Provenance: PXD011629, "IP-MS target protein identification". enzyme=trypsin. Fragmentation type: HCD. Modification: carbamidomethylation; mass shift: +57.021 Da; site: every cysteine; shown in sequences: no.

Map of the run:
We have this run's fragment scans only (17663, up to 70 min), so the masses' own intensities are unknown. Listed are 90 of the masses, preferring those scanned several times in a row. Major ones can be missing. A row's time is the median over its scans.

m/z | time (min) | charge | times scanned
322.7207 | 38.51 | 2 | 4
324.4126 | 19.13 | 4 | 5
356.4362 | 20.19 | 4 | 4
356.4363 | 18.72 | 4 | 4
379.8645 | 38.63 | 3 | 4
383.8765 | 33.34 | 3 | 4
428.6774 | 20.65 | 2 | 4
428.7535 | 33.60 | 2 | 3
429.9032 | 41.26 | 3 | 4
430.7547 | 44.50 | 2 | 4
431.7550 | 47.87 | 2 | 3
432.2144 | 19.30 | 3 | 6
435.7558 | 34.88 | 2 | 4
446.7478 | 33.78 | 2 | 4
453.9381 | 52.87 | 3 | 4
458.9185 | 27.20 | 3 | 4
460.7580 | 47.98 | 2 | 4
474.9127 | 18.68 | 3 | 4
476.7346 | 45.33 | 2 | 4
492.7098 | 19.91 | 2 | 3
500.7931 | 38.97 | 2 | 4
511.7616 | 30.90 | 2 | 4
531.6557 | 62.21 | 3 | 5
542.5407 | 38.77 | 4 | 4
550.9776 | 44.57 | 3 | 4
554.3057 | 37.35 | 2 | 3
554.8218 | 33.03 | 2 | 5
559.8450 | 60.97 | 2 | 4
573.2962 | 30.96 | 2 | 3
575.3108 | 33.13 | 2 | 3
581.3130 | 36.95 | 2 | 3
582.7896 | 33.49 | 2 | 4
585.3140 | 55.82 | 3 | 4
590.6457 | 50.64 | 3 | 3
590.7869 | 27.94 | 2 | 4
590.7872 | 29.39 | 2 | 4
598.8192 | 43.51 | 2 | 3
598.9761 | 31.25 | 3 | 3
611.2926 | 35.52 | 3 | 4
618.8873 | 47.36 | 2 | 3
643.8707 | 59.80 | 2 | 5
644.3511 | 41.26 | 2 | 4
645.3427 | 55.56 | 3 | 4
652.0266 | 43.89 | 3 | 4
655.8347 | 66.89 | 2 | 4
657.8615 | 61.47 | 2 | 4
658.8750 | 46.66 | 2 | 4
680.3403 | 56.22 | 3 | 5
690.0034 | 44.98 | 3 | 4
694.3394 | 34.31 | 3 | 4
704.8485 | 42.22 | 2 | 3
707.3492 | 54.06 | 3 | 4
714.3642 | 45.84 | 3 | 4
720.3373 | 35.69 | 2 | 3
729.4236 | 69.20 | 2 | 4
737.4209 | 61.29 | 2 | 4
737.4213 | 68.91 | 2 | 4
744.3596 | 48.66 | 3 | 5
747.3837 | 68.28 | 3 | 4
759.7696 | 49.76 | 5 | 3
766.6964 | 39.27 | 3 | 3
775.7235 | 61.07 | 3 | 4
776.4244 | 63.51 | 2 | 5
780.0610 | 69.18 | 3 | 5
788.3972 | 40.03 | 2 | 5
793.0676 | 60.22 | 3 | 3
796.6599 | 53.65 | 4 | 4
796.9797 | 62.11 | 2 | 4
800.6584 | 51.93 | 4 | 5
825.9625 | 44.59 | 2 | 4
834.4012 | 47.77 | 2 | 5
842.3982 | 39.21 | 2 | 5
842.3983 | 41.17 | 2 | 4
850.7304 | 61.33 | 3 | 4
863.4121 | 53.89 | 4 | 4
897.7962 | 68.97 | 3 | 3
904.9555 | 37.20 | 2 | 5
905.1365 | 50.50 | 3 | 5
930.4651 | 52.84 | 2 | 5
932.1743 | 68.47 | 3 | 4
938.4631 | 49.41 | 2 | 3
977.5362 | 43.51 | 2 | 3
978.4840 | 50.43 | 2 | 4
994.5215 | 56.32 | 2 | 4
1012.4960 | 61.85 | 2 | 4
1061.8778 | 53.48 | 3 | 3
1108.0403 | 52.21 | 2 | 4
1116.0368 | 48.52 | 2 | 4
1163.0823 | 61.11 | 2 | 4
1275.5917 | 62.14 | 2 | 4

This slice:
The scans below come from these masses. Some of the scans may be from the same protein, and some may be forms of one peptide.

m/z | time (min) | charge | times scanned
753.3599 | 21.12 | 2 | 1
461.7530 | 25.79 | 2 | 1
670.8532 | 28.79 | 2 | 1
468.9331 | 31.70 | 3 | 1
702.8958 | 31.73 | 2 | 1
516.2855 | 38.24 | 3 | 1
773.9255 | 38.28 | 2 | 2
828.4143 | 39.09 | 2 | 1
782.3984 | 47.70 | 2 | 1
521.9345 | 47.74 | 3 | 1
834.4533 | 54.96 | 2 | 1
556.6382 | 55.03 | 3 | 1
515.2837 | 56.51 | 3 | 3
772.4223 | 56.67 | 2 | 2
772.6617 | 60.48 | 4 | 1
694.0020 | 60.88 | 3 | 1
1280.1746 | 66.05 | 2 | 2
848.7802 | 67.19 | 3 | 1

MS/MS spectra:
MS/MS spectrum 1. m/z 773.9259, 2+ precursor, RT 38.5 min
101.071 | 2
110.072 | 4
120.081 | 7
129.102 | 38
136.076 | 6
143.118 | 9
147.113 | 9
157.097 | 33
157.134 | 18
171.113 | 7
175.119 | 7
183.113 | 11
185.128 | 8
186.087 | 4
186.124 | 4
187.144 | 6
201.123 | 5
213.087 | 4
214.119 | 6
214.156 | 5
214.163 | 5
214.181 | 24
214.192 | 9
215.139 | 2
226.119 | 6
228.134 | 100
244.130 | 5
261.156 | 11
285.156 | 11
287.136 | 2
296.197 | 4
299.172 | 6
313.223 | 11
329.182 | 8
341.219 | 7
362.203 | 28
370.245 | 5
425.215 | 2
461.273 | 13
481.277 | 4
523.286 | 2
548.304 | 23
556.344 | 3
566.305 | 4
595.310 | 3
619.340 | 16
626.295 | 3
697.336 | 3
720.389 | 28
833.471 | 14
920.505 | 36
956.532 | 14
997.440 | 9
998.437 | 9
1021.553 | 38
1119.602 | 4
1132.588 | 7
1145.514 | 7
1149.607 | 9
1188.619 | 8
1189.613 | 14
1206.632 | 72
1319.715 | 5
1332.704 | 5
Labelled peaks:
- y1 +K, 147.113
- y2 +N, 261.156
- y3 +T, 362.203
- y4 +V, 461.273
- y5 +S, 548.304
- y6 +A, 619.340
- y7 +T, 720.389
- y8 +L, 833.471
- y9 +S, 920.505
- y10 +T, 1021.553
- y11 +Q, 1149.607
- y12 +G, 1206.632
- y13 +I, 1319.715
- b2 +GV, 157.097
- b3 +A, 228.134
- b4 +I, 341.219
- y2-NH3, 244.130
- y11-NH3, 1132.588
- y11-H2O++, 566.305
- y12-H2O, 1188.619
- y12-NH3, 1189.613
- y12-NH3++, 595.310
- a2, 129.102
- a4, 313.223
- int(VA-CO), 143.118
- int(AI-CO), 157.134
- int(VA), 171.113
- int(SL-H2O), 183.113
- int(AI), 185.128
- int(GQ), 186.087
- int(LT-CO), 187.144
- int(SL), 201.123
- int(LT), 215.139
- int(GQT), 287.136
- int(IGQ), 299.172
- immonium Q, 101.071
Potential peptides:
* GVAIGQTSLTASVTNK, almost certain, 99%

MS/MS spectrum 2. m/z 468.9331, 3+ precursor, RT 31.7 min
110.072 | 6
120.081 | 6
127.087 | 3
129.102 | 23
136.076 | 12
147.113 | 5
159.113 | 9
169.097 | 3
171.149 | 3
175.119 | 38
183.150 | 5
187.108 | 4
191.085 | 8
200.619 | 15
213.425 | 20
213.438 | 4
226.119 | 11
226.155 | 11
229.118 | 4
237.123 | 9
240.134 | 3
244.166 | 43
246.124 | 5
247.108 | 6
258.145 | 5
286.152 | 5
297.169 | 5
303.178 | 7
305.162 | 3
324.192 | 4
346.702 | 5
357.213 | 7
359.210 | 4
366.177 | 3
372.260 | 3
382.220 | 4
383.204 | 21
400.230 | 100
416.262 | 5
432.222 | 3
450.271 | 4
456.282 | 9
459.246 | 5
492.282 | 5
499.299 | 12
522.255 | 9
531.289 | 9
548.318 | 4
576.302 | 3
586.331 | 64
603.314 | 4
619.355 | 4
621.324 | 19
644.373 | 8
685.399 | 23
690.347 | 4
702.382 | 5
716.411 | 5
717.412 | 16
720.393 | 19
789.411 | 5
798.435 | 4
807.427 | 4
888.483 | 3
Labelled peaks:
- y1 +R, 175.119
- y2 +Q, 303.178
- y3 +P, 400.230
- y3++, 200.619
- y4 +V, 499.299
- y5 +S, 586.331
- y6 +V, 685.399
- b4, 522.255
- b5 +V, 621.324
- b6 +V, 720.393
- y2-NH3, 286.152
- y3-H2O, 382.220
- y3-NH3, 383.204
- b2-H2O, 247.108
- b5-H2O, 603.314
- b6-H2O, 702.382
- b8-H2O, 888.483
- a2, 237.123
- int(VS-CO), 159.113
- int(VS-H2O), 169.097
- int(VS), 187.108
- int(PQ), 226.119
- int(EV), 229.118
- int(KE-H2O), 240.134
- int(KE), 258.145
- int(KEV), 357.213
- int(KEVV), 456.282
- immonium Y, 136.076
Potential peptides:
* TYKEVVVSVPQR, almost certain, 99%

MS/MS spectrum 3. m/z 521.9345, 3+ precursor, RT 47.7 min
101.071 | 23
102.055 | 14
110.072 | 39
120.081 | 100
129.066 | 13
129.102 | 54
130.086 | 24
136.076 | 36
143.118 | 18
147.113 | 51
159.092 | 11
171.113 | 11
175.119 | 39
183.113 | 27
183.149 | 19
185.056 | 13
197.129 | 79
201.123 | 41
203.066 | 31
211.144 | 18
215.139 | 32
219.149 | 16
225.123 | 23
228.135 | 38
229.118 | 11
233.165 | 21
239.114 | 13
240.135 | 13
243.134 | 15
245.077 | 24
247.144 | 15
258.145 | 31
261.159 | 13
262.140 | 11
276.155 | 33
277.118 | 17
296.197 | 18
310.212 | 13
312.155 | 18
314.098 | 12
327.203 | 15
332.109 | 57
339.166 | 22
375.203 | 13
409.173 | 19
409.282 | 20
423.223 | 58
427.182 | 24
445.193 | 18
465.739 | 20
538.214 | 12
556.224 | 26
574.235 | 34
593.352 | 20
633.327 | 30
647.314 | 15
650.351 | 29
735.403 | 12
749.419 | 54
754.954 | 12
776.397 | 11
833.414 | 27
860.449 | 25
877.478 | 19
Labelled peaks:
- y1 +K, 147.113
- y2 +E, 276.155
- y3 +F, 423.223
- y5 +QV, 650.351
- y6 +V, 749.419
- y7 +Q, 877.478
- b2 +EL, 243.134
- b4 +SD, 445.193
- b5 +E, 574.235
- y1-H2O, 129.102
- y1-NH3, 130.086
- y2-H2O, 258.145
- y5-NH3, 633.327
- y7-NH3, 860.449
- b2-H2O, 225.123
- b3-H2O, 312.155
- b4-H2O, 427.182
- b5-H2O, 556.224
- a1, 102.055
- a2, 215.139
- int(LS-H2O), 183.113
- int(SD-H2O), 185.056
- int(LS), 201.123
- int(SD), 203.066
- int(VF-CO), 219.149
- int(QV), 228.135
- int(DE), 245.077
- int(VF), 247.144
- int(FE), 277.118
- int(SDE-H2O), 314.098
- int(VQV), 327.203
- int(SDE), 332.109
- int(QVF), 375.203
- immonium Q, 101.071
- immonium F, 120.081
Potential peptides:
* ELSDEIQVQVFEK, almost certain, 99%

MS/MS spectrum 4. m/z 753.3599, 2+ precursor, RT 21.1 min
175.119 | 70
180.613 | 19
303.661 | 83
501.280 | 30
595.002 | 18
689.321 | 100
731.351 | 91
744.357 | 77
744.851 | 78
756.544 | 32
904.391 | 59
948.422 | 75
Labelled peaks:
- y1 +R, 175.119
- y4 +PTQ, 501.280
- y8, 948.422
- b7, 744.357
- b8 +C, 904.391
- parent-NH3++, 744.851
Potential peptides:
* SSNLRGECTPTQR, highly likely, 90%

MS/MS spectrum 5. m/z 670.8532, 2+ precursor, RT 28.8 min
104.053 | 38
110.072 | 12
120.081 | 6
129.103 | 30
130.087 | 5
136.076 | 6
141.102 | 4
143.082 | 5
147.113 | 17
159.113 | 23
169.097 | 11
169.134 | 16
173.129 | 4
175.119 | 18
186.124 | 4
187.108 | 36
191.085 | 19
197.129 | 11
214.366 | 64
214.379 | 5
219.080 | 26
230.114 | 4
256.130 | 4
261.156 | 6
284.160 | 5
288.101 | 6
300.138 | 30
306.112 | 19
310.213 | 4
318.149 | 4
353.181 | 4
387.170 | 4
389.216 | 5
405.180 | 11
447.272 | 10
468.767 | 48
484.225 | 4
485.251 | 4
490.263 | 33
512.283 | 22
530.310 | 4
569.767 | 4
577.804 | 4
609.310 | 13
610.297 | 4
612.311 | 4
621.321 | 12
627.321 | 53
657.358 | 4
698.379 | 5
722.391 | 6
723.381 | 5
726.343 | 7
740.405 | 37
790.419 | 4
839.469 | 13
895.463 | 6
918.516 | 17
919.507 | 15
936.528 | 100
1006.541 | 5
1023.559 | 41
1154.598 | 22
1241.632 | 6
Labelled peaks:
- y1 +K, 147.113
- y2 +N, 261.156
- y3 +Q, 389.216
- y4 +T, 490.263
- y5 +H, 627.321
- y6 +L, 740.405
- y7 +V, 839.469
- y8 +P, 936.528
- y8++, 468.767
- y9 +S, 1023.559
- y9++, 512.283
- y10 +M, 1154.598
- y10++, 577.804
- y11 +S, 1241.632
- y11++, 621.321
- b2 +VS, 187.108
- b3 +M, 318.149
- b4 +S, 405.180
- y1-H2O, 129.103
- y1-NH3, 130.087
- y5-H2O, 609.310
- y5-NH3, 610.297
- y6-H2O, 722.391
- y6-NH3, 723.381
- y8-H2O, 918.516
- y8-NH3, 919.507
- y9-NH3, 1006.541
- y11-H2O++, 612.311
- b2-H2O, 169.097
- b3-H2O, 300.138
- b4-H2O, 387.170
- b5-H2O, 484.225
- a2, 159.113
- int(PV-CO), 169.134
- int(SM-CO), 191.085
- int(PV), 197.129
- int(SM), 219.080
- int(TQ), 230.114
- int(SPV), 284.160
- int(SMS-H2O), 288.101
- int(SMS), 306.112
- int(PVL), 310.213
- int(PVLH), 447.272
- immonium M, 104.053
- immonium H, 110.072
Potential peptides:
* VSMSPVLHTQNK, almost certain, 99%

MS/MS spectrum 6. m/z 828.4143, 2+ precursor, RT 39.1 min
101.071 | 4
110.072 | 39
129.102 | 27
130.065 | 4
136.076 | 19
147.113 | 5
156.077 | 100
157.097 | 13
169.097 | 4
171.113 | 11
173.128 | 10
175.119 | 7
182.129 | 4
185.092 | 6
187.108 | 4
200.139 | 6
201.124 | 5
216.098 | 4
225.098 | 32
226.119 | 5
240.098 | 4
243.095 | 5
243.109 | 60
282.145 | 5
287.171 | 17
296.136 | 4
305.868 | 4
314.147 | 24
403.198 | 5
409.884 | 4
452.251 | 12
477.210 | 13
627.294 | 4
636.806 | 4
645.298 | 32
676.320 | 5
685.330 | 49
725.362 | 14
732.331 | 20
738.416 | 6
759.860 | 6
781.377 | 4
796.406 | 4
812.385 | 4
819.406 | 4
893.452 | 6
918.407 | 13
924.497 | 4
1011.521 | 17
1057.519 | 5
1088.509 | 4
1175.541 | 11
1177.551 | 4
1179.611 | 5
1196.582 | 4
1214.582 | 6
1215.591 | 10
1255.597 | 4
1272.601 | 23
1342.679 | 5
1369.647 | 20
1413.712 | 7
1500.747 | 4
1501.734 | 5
Labelled peaks:
- y1 +H, 156.077
- y2 +S, 243.109
- y3 +A, 314.147
- y4 +Y, 477.210
- y6 +PA, 645.298
- y7 +S, 732.331
- y8 +W, 918.407
- y10 +GL, 1088.509
- y11 +S, 1175.541
- y12 +P, 1272.601
- y12++, 636.806
- y13 +P, 1369.647
- y13++, 685.330
- b2 +KA, 200.139
- b3 +S, 287.171
- b8, 738.416
- b9 +W, 924.497
- b10 +S, 1011.521
- b12 +PA, 1179.611
- b13 +Y, 1342.679
- b14 +A, 1413.712
- b15 +S, 1500.747
- y2-H2O, 225.098
- y3-H2O, 296.136
- y6-H2O, 627.294
- y13-H2O++, 676.320
- b2-H2O, 182.129
- parent-H2O++, 819.406
- int(SP-CO), 157.097
- int(PA), 169.097
- int(GL), 171.113
- int(SP), 185.092
- int(SPP), 282.145
- int(PAYA), 403.198
- int(PPSGL), 452.251
- immonium H, 110.072
- immonium Y, 136.076
Potential peptides:
* KASPPSGLWSPAYASH, almost certain, 99%

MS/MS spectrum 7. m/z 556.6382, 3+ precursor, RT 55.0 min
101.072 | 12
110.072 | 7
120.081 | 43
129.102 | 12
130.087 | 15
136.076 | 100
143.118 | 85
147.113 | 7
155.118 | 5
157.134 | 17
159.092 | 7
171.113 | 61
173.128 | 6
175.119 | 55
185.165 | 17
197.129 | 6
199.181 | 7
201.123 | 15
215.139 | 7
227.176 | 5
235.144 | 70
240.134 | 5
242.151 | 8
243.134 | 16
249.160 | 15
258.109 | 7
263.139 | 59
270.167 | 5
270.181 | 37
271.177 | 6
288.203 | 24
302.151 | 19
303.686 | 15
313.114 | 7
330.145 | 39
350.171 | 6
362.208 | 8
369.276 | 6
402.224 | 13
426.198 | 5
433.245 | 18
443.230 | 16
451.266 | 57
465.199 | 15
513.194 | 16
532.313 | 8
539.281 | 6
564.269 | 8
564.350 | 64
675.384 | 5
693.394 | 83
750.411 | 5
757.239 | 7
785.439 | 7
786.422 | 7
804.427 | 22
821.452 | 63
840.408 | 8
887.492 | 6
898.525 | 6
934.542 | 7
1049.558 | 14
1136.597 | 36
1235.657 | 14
Labelled peaks:
- y1 +R, 175.119
- y2 +I, 288.203
- y3 +Y, 451.266
- y4 +L, 564.350
- y5 +E, 693.394
- y6 +Q, 821.452
- y7 +I, 934.542
- y8 +D, 1049.558
- y9 +S, 1136.597
- y10 +V, 1235.657
- b2 +AV, 171.113
- b3 +V, 270.181
- b4 +Y, 433.245
- b5 +V, 532.313
- y2-NH3, 271.177
- y5-H2O, 675.384
- y6-NH3, 804.427
- y6-H2O++, 402.224
- a2, 143.118
- int(EL-CO), 215.139
- int(VY-CO), 235.144
- int(IQ), 242.151
- int(EL), 243.134
- int(QE), 258.109
- int(VY), 263.139
- int(YVS), 350.171
- int(VVY), 362.208
- int(YVSD), 465.199
- immonium Q, 101.072
- immonium Y, 136.076
Potential peptides:
* AVVYVSDIQELYIR, almost certain, 99%

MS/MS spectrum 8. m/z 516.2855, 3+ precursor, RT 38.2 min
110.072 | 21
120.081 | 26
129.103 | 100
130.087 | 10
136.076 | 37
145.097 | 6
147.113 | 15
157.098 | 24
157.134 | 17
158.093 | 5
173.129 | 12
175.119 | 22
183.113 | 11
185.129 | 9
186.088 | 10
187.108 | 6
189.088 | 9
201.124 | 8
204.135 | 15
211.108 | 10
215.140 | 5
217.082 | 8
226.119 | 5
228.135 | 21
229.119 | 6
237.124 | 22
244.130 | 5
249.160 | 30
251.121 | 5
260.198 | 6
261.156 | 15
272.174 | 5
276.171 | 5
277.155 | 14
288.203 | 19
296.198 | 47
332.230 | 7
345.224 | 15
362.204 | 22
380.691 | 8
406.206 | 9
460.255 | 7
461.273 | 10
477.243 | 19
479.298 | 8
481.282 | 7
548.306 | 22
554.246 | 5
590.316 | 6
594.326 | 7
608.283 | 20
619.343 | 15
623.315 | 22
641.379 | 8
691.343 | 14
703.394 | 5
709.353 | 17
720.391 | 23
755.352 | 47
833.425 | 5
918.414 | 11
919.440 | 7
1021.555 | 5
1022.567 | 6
Same neutral mass as scan 1, in a different charge state and at about the same time. The peaks in common include scan 1's y1, y2, y3, y4, y5, y6, y7 and y10.
Labelled peaks:
- y1 +K, 147.113
- y2 +N, 261.156
- y3 +T, 362.204
- y4 +V, 461.273
- y5 +S, 548.306
- y6 +A, 619.343
- y7 +T, 720.391
- y10 +TSL, 1021.555
- b2 +GV, 157.098
- b3 +A, 228.135
- y1-NH3, 130.087
- y2-NH3, 244.130
- a2, 129.103
- y10 M+1, 1022.567
Potential peptides:
* GVAIGQTSLTASVTNK, almost certain, 99%

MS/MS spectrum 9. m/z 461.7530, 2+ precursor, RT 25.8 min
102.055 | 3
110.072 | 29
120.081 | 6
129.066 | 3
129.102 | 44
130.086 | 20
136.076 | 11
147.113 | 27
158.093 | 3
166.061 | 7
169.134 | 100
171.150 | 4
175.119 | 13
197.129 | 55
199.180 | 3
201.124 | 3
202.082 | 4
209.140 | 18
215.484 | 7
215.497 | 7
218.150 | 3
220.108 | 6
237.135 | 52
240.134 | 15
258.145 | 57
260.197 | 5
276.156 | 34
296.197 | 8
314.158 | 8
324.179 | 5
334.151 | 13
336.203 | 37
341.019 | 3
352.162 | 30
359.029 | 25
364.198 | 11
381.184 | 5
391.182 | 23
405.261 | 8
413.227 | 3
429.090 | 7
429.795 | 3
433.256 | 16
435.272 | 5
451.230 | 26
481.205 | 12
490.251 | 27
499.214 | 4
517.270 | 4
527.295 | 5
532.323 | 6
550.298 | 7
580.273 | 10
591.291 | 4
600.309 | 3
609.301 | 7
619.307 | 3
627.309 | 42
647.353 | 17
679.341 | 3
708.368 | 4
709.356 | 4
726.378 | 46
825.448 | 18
Labelled peaks:
- y1 +K, 147.113
- y2 +E, 276.156
- y3 +D, 391.182
- y4 +V, 490.251
- y5 +H, 627.309
- y5++, 314.158
- y6 +V, 726.378
- y7 +V, 825.448
- y7++, 413.227
- b2 +PV, 197.129
- b3 +V, 296.197
- b4 +H, 433.256
- b5 +V, 532.323
- b6 +D, 647.353
- b6++, 324.179
- y1-H2O, 129.102
- y1-NH3, 130.086
- y2-H2O, 258.145
- y5-H2O, 609.301
- y6-H2O, 708.368
- y6-NH3, 709.356
- a2, 169.134
- a4, 405.261
- int(VH-CO), 209.140
- int(VH), 237.135
- int(VVH), 336.203
- int(HVD), 352.162
- int(VVHV), 435.272
- int(VHVD), 451.230
- int(HVDE), 481.205
- immonium E, 102.055
- immonium H, 110.072
Potential peptides:
* PVVHVDEK, almost certain, 99%

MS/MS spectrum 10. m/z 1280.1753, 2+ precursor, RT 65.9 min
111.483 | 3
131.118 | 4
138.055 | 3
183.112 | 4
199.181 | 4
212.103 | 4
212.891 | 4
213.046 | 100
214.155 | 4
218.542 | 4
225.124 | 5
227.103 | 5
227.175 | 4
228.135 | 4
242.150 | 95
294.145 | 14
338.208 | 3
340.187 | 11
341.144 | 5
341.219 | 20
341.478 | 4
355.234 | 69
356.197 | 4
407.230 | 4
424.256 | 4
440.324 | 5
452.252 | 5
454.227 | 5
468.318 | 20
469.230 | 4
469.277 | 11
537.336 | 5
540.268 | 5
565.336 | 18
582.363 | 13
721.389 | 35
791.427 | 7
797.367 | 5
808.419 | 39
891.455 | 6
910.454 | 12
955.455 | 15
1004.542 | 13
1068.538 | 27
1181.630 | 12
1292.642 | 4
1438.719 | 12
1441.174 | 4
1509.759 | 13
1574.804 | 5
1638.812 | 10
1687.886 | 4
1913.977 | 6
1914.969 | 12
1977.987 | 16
Labelled peaks:
- y6, 721.389
- y7 +S, 808.419
- y8 +M[Oxidation], 955.455
- y9 +L, 1068.538
- y10 +I, 1181.630
- y12 +EQ, 1438.719
- y13 +A, 1509.759
- y14 +E, 1638.812
- y17 +PEI, 1977.987
- b2 +LQ, 242.150
- b3 +L, 355.234
- b4 +L, 468.318
- b5 +N, 582.363
- y8-CH4SO, 891.455
- y9-CH4SO, 1004.542
- y11-NH3, 1292.642
- y14-CH4SO, 1574.804
- y15-CH4SO, 1687.886
- y17-CH4SO, 1913.977
- b2-NH3, 225.124
- b3-NH3, 338.208
- b5-NH3, 565.336
- b7-NH3, 791.427
- a2, 214.155
- a4, 440.324
- int(LL-CO), 199.181
- int(NP), 212.103
- int(PE), 227.103
- int(LL), 227.175
- int(LN), 228.135
- int(PEI), 340.187
- int(NPE), 341.144
- int(LLN), 341.219
- int(LNPE), 454.227
- int(PEIE), 469.230
- int(QLLN), 469.277
- int(PEIEA), 540.268
- y17-CH4SO M+1, 1914.969
Potential peptides:
* LQLLNPEIEAEQILM[Oxidation]SPNSYIK, almost certain, 99%

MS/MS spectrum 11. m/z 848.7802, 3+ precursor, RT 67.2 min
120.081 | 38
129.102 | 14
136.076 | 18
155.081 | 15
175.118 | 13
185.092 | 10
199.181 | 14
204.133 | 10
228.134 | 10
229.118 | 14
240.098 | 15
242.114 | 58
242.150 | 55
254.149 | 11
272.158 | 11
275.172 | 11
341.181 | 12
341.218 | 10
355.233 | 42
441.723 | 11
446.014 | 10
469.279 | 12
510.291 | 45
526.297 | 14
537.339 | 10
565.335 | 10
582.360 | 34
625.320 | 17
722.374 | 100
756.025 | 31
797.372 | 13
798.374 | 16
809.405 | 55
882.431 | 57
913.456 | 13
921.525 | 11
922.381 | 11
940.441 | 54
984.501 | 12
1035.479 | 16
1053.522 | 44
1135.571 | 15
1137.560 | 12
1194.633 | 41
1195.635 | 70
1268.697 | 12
Compared with scan 10, this peptide measures about 15.02 Da lighter. Shared peaks include that scan's b2, b3 and b5. Moved by the same mass: scan 10's y8 to 940.441, y9 to 1053.522.
Labelled peaks:
- y4, 510.291
- y5 +N[Deamidated], 625.320
- y6 +P, 722.374
- y7 +S, 809.405
- y8 +M, 940.441
- y9 +L, 1053.522
- b2 +LQ, 242.150
- b3 +L, 355.233
- b5 +LN, 582.360
- b8 +PEI, 921.525
- y1-H2O, 129.102
- b5-NH3, 565.335
- int(SP), 185.092
- int(LN), 228.134
- int(LLN), 341.218
- int(QLLN), 469.279
- immonium Y, 136.076
Potential peptides:
* LQLLNPEIEAEQILMSPN[Deamidated]SYIK, highly likely, 90%

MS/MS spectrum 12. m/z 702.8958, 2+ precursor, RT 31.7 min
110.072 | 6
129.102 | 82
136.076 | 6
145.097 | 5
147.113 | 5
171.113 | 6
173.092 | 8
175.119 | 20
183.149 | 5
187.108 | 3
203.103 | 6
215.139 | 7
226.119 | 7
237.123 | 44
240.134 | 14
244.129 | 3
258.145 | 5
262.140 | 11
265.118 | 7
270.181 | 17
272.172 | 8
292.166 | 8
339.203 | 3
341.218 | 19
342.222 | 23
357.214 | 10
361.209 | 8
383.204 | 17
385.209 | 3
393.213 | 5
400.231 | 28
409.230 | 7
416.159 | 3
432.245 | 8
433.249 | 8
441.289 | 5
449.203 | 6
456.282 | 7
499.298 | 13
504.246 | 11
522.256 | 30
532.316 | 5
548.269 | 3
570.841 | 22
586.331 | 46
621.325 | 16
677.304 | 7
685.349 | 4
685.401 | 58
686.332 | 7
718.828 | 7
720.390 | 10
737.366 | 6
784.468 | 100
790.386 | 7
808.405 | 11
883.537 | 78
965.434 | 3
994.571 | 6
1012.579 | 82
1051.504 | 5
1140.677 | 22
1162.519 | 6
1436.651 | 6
The same neutral mass as scan 2, in a different charge state and at about the same time. The peaks in common include that scan's b4, b5, b6, y1, y3, y4, y5 and y6.
Labelled peaks:
- y1 +R, 175.119
- y3 +PQ, 400.231
- y4 +V, 499.298
- y5 +S, 586.331
- y6 +V, 685.401
- y7 +V, 784.468
- y8 +V, 883.537
- y9 +E, 1012.579
- y10 +K, 1140.677
- y10++, 570.841
- b2 +TY, 265.118
- b3 +K, 393.213
- b4 +E, 522.256
- b5 +V, 621.325
- b6 +V, 720.390
- y3-NH3, 383.204
- y9-H2O, 994.571
- b4-H2O, 504.246
- a2, 237.123
- int(VS), 187.108
- int(PQ), 226.119
- int(KE-H2O), 240.134
- int(KE), 258.145
- int(YK), 292.166
- int(KEV-H2O), 339.203
- int(KEV), 357.214
- int(KEVV), 456.282
- immonium Y, 136.076
Potential peptides:
* TYKEVVVSVPQR, almost certain, 99%

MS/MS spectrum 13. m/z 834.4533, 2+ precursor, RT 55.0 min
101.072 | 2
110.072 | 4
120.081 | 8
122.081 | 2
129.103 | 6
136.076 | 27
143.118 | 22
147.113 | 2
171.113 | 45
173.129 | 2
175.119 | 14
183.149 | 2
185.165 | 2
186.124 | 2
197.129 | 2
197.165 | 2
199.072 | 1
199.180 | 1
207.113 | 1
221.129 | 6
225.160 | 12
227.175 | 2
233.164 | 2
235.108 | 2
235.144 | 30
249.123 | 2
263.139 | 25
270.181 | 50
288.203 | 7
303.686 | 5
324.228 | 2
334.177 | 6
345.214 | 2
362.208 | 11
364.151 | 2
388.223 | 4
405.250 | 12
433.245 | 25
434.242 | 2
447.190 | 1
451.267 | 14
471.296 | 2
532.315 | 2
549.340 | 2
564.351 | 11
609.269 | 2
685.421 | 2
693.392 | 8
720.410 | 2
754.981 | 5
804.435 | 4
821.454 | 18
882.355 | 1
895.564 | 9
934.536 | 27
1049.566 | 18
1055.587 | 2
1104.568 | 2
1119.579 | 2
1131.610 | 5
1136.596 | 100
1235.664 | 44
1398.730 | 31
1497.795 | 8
The same neutral mass as scan 7, at another charge and at about the same time. Recurring here: that scan's y3, y4, y5, y6, y7, y8, y9 and y10.
Labelled peaks:
- y1 +R, 175.119
- y2 +I, 288.203
- y3 +Y, 451.267
- y4 +L, 564.351
- y5 +E, 693.392
- y6 +Q, 821.454
- y7 +I, 934.536
- y8 +D, 1049.566
- y9 +S, 1136.596
- y10 +V, 1235.664
- y11 +Y, 1398.730
- y12 +V, 1497.795
- b2 +AV, 171.113
- b3 +V, 270.181
- b4 +Y, 433.245
- b5 +V, 532.315
- b10, 1104.568
- y3-NH3, 434.242
- y9-NH3, 1119.579
- a2, 143.118
- a4, 405.250
- int(VY-CO), 235.144
- int(VY), 263.139
- int(VVY), 362.208
- immonium Q, 101.072
- immonium Y, 136.076
Potential peptides:
* AVVYVSDIQELYIR, almost certain, 99%

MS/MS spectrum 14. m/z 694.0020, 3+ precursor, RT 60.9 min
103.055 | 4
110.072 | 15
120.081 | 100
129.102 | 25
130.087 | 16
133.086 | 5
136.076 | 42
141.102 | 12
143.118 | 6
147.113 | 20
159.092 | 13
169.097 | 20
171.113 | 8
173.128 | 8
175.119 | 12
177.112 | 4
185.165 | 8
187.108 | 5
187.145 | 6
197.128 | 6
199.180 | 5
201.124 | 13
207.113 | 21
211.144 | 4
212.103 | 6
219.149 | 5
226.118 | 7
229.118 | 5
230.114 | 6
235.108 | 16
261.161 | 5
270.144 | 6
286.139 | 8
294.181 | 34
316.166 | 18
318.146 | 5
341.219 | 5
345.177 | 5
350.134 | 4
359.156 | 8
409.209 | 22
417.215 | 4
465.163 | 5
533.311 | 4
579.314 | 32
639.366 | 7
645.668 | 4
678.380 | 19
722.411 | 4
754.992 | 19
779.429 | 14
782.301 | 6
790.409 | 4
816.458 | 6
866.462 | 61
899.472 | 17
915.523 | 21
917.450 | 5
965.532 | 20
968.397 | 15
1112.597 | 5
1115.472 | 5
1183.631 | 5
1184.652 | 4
Labelled peaks:
- y1 +K, 147.113
- y2 +F, 294.181
- y3 +D, 409.209
- y5 +GI, 579.314
- y6 +V, 678.380
- y7 +T, 779.429
- y8 +S, 866.462
- y9 +V, 965.532
- y10 +F, 1112.597
- y11 +A, 1183.631
- b2 +YA, 235.108
- b3 +D, 350.134
- b4 +D, 465.163
- b9, 968.397
- b10 +F, 1115.472
- y1-H2O, 129.102
- y1-NH3, 130.087
- b7-H2O, 782.301
- a2, 207.113
- int(PA-CO), 141.102
- int(GI-CO), 143.118
- int(PA), 169.097
- int(GI), 171.113
- int(TV-CO), 173.128
- int(VS), 187.108
- int(TV), 201.124
- int(ID), 229.118
- int(TPA), 270.144
- int(GID), 286.139
- int(PAF), 316.166
- int(STVG), 345.177
- int(FTPA), 417.215
- immonium F, 120.081
- immonium Y, 136.076
Potential peptides:
* YADDSFTPAFVSTVGIDFK, almost certain, 99%

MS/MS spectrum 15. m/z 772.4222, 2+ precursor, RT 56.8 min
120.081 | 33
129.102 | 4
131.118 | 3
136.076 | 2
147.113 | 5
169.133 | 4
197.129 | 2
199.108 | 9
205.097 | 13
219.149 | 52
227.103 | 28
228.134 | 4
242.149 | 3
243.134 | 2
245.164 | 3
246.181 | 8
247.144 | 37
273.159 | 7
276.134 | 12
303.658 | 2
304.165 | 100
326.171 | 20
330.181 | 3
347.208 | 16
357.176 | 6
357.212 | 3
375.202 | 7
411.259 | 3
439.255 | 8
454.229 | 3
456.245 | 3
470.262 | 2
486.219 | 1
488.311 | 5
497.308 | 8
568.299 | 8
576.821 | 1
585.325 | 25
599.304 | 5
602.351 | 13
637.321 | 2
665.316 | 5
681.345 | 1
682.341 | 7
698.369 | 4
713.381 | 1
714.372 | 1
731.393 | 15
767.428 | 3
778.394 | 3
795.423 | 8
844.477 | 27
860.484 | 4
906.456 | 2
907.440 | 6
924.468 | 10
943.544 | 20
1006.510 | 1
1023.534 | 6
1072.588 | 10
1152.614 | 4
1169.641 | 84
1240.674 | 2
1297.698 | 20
Labelled peaks:
- y1 +K, 147.113
- y2 +V, 246.181
- y4 +LE, 488.311
- y5 +N, 602.351
- y6 +E, 731.393
- y7 +L, 844.477
- y8 +V, 943.544
- y9 +E, 1072.588
- y10++ +P, 585.325
- y11 +A, 1240.674
- y12 +G, 1297.698
- b2 +VF, 247.144
- b3 +G, 304.165
- b4 +A, 375.202
- y1-H2O, 129.102
- y3-H2O, 357.212
- y6-H2O, 713.381
- y6-NH3, 714.372
- a2, 219.149
- a4, 347.208
- int(PE-CO), 199.108
- int(FG), 205.097
- int(PE), 227.103
- int(NL), 228.134
- int(LE), 243.134
- int(FGA), 276.134
- int(PEV), 326.171
- int(LEN), 357.176
- int(PEVL), 439.255
- int(VLEN), 456.245
- int(LENL), 470.262
- int(ENLE), 486.219
- int(PEVLE), 568.299
- int(PEVLEN), 682.341
- immonium F, 120.081
Potential peptides:
* VFGAPEVLENLEVK, almost certain, 99%

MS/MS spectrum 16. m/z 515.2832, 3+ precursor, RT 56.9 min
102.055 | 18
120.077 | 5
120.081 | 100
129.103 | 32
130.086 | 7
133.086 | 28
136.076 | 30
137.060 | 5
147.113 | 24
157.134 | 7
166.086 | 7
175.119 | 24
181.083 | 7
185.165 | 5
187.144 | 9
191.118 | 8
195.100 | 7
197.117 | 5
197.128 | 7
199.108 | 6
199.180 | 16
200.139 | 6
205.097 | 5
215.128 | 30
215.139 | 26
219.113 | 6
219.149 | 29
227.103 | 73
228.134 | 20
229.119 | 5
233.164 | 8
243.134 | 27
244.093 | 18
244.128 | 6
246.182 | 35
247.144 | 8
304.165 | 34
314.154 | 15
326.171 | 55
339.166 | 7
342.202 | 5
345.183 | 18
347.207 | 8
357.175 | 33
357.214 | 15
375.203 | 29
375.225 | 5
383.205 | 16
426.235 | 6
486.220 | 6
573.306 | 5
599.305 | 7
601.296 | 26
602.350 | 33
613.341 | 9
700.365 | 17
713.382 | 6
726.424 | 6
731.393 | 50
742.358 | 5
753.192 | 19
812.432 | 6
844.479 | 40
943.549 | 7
Same neutral mass as scan 15, in a different charge state and at about the same time. Recurring here: scan 15's b3, b4, y1, y2, y5, y6, y7 and y8.
Labelled peaks:
- y1 +K, 147.113
- y2 +V, 246.182
- y3 +E, 375.225
- y5 +NL, 602.350
- y6 +E, 731.393
- y7 +L, 844.479
- y8 +V, 943.549
- b2 +VF, 247.144
- b3 +G, 304.165
- b4 +A, 375.203
- b6 +PE, 601.296
- b7 +V, 700.365
- y1-H2O, 129.103
- y1-NH3, 130.086
- y3-H2O, 357.214
- y6-H2O, 713.382
- a2, 219.149
- a4, 347.207
- a6, 573.306
- int(PE-CO), 199.108
- int(NL-CO), 200.139
- int(FG), 205.097
- int(LE-CO), 215.139
- int(PE), 227.103
- int(NL), 228.134
- int(EV), 229.119
- int(LE), 243.134
- int(EN), 244.093
- int(PEV), 326.171
- int(LEN-H2O), 339.166
- int(EVL), 342.202
- int(LEN), 357.175
- int(ENLE), 486.220
- immonium E, 102.055
- immonium F, 120.081
Potential peptides:
* VFGAPEVLENLEVK, almost certain, 99%

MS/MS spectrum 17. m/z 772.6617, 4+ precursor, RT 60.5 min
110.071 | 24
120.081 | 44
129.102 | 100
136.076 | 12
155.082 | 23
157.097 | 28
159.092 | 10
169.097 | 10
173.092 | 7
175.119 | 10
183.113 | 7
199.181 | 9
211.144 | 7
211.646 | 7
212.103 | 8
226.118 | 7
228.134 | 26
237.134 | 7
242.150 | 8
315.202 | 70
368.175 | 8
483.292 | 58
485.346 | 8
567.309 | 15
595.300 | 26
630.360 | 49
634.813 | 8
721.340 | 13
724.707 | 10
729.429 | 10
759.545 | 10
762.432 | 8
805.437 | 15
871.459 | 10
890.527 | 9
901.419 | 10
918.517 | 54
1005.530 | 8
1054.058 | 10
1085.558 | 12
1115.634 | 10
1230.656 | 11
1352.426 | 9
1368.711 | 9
Labelled peaks:
- y3 +PAK, 315.202
- y5 +PA, 483.292
- y5++, 242.150
- y6 +F, 630.360
- y7 +V, 729.429
- y10 +LCL, 1115.634
- y11 +D, 1230.656
- y20++, 1085.558
- b2 +GV, 157.097
- b3 +A, 228.134
- b6 +MVH, 595.300
- b8 +PL, 805.437
- b9 +L, 918.517
- a2, 129.102
- a6, 567.309
- a9, 890.527
- int(PG), 155.082
- int(PA), 169.097
- int(PL), 211.144
- int(VH), 237.134
- int(MVH), 368.175
- immonium H, 110.071
- immonium F, 120.081
Potential peptides:
* GVAMVHPLLPGSSTIM[Oxidation]IHDLCLVFPAPAK, highly likely, 90%

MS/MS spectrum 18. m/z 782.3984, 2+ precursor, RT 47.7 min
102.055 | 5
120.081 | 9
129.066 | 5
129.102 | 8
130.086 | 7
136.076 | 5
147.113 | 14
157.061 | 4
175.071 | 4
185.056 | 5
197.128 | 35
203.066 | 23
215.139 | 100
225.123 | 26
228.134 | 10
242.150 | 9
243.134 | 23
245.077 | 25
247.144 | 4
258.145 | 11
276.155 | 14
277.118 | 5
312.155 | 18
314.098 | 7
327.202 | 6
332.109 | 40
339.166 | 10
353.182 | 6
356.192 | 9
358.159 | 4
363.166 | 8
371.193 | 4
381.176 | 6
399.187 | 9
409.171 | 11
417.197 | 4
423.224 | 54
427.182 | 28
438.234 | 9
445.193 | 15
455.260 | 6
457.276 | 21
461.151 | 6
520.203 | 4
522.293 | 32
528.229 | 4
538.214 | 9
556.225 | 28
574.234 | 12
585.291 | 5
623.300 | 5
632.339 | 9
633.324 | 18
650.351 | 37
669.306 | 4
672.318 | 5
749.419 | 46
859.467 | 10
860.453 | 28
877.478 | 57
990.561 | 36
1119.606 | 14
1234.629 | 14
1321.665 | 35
Same neutral mass as scan 3, at another charge and at about the same time. Shared peaks include scan 3's b4, b5, y1, y2, y3, y5, y6 and y7.
Labelled peaks:
- y1 +K, 147.113
- y2 +E, 276.155
- y3 +F, 423.224
- y4 +V, 522.293
- y5 +Q, 650.351
- y6 +V, 749.419
- y7 +Q, 877.478
- y8 +I, 990.561
- y9 +E, 1119.606
- y10 +D, 1234.629
- y11 +S, 1321.665
- b2 +EL, 243.134
- b4 +SD, 445.193
- b5 +E, 574.234
- y1-H2O, 129.102
- y1-NH3, 130.086
- y2-H2O, 258.145
- y5-H2O, 632.339
- y5-NH3, 633.324
- y7-H2O, 859.467
- y7-NH3, 860.453
- b2-H2O, 225.123
- b3-H2O, 312.155
- b4-H2O, 427.182
- b5-H2O, 556.225
- b6-H2O, 669.306
- a1, 102.055
- a2, 215.139
- a4, 417.197
- int(SD-CO), 175.071
- int(SD-H2O), 185.056
- int(SD), 203.066
- int(QV), 228.134
- int(IQ), 242.150
- int(DE), 245.077
- int(VF), 247.144
- int(FE), 277.118
- int(SDE-H2O), 314.098
- int(VQV), 327.202
- int(SDE), 332.109
- int(EIQ-H2O), 353.182
- int(QVQ), 356.192
- int(DEI), 358.159
- int(EIQ), 371.193
- int(QVQV), 455.260
- immonium F, 120.081
Potential peptides:
* ELSDEIQVQVFEK, almost certain, 99%

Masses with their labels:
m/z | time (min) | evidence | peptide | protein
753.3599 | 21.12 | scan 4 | SSNLRGECTPTQR | NUP210
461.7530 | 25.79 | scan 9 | PVVHVDEK | NUP210
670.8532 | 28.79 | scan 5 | VSMSPVLHTQNK | NUP210
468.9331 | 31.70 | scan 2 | TYKEVVVSVPQR | NUP210
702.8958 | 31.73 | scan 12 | TYKEVVVSVPQR | NUP210
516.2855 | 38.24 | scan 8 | GVAIGQTSLTASVTNK | NUP210
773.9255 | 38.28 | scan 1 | GVAIGQTSLTASVTNK | NUP210
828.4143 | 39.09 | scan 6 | KASPPSGLWSPAYASH | NUP210
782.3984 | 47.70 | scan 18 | ELSDEIQVQVFEK | NUP210
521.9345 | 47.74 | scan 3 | ELSDEIQVQVFEK | NUP210
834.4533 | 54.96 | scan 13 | AVVYVSDIQELYIR | NUP210
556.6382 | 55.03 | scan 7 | AVVYVSDIQELYIR | NUP210
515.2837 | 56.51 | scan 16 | VFGAPEVLENLEVK | NUP210
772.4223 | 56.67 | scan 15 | VFGAPEVLENLEVK | NUP210
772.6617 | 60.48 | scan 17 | GVAMVHPLLPGSSTIM[Oxidation]IHDLCLVFPAPAK | NUP210
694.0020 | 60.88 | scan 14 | YADDSFTPAFVSTVGIDFK | RAB3D (or a close relative)
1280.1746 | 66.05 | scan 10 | LQLLNPEIEAEQILM[Oxidation]SPNSYIK | NUP210
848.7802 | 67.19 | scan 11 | LQLLNPEIEAEQILMSPN[Deamidated]SYIK | NUP210

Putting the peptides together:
- Scans 1, 2, 3, 4, 5, 6, 7, 8, 9, 10, 11, 12, 13, 15, 16, 17 and 18: 11 peptides of Nuclear pore membrane glycoprotein 210 (NUP210, Q8TEM1, Homo sapiens). These scans cover residues 942-984, 1048-1063, 1273-1307, 1330-1337, 1379-1390, 1545-1556, 1585-1597, 1711-1724 and 1872-1887 of its 1887 residues.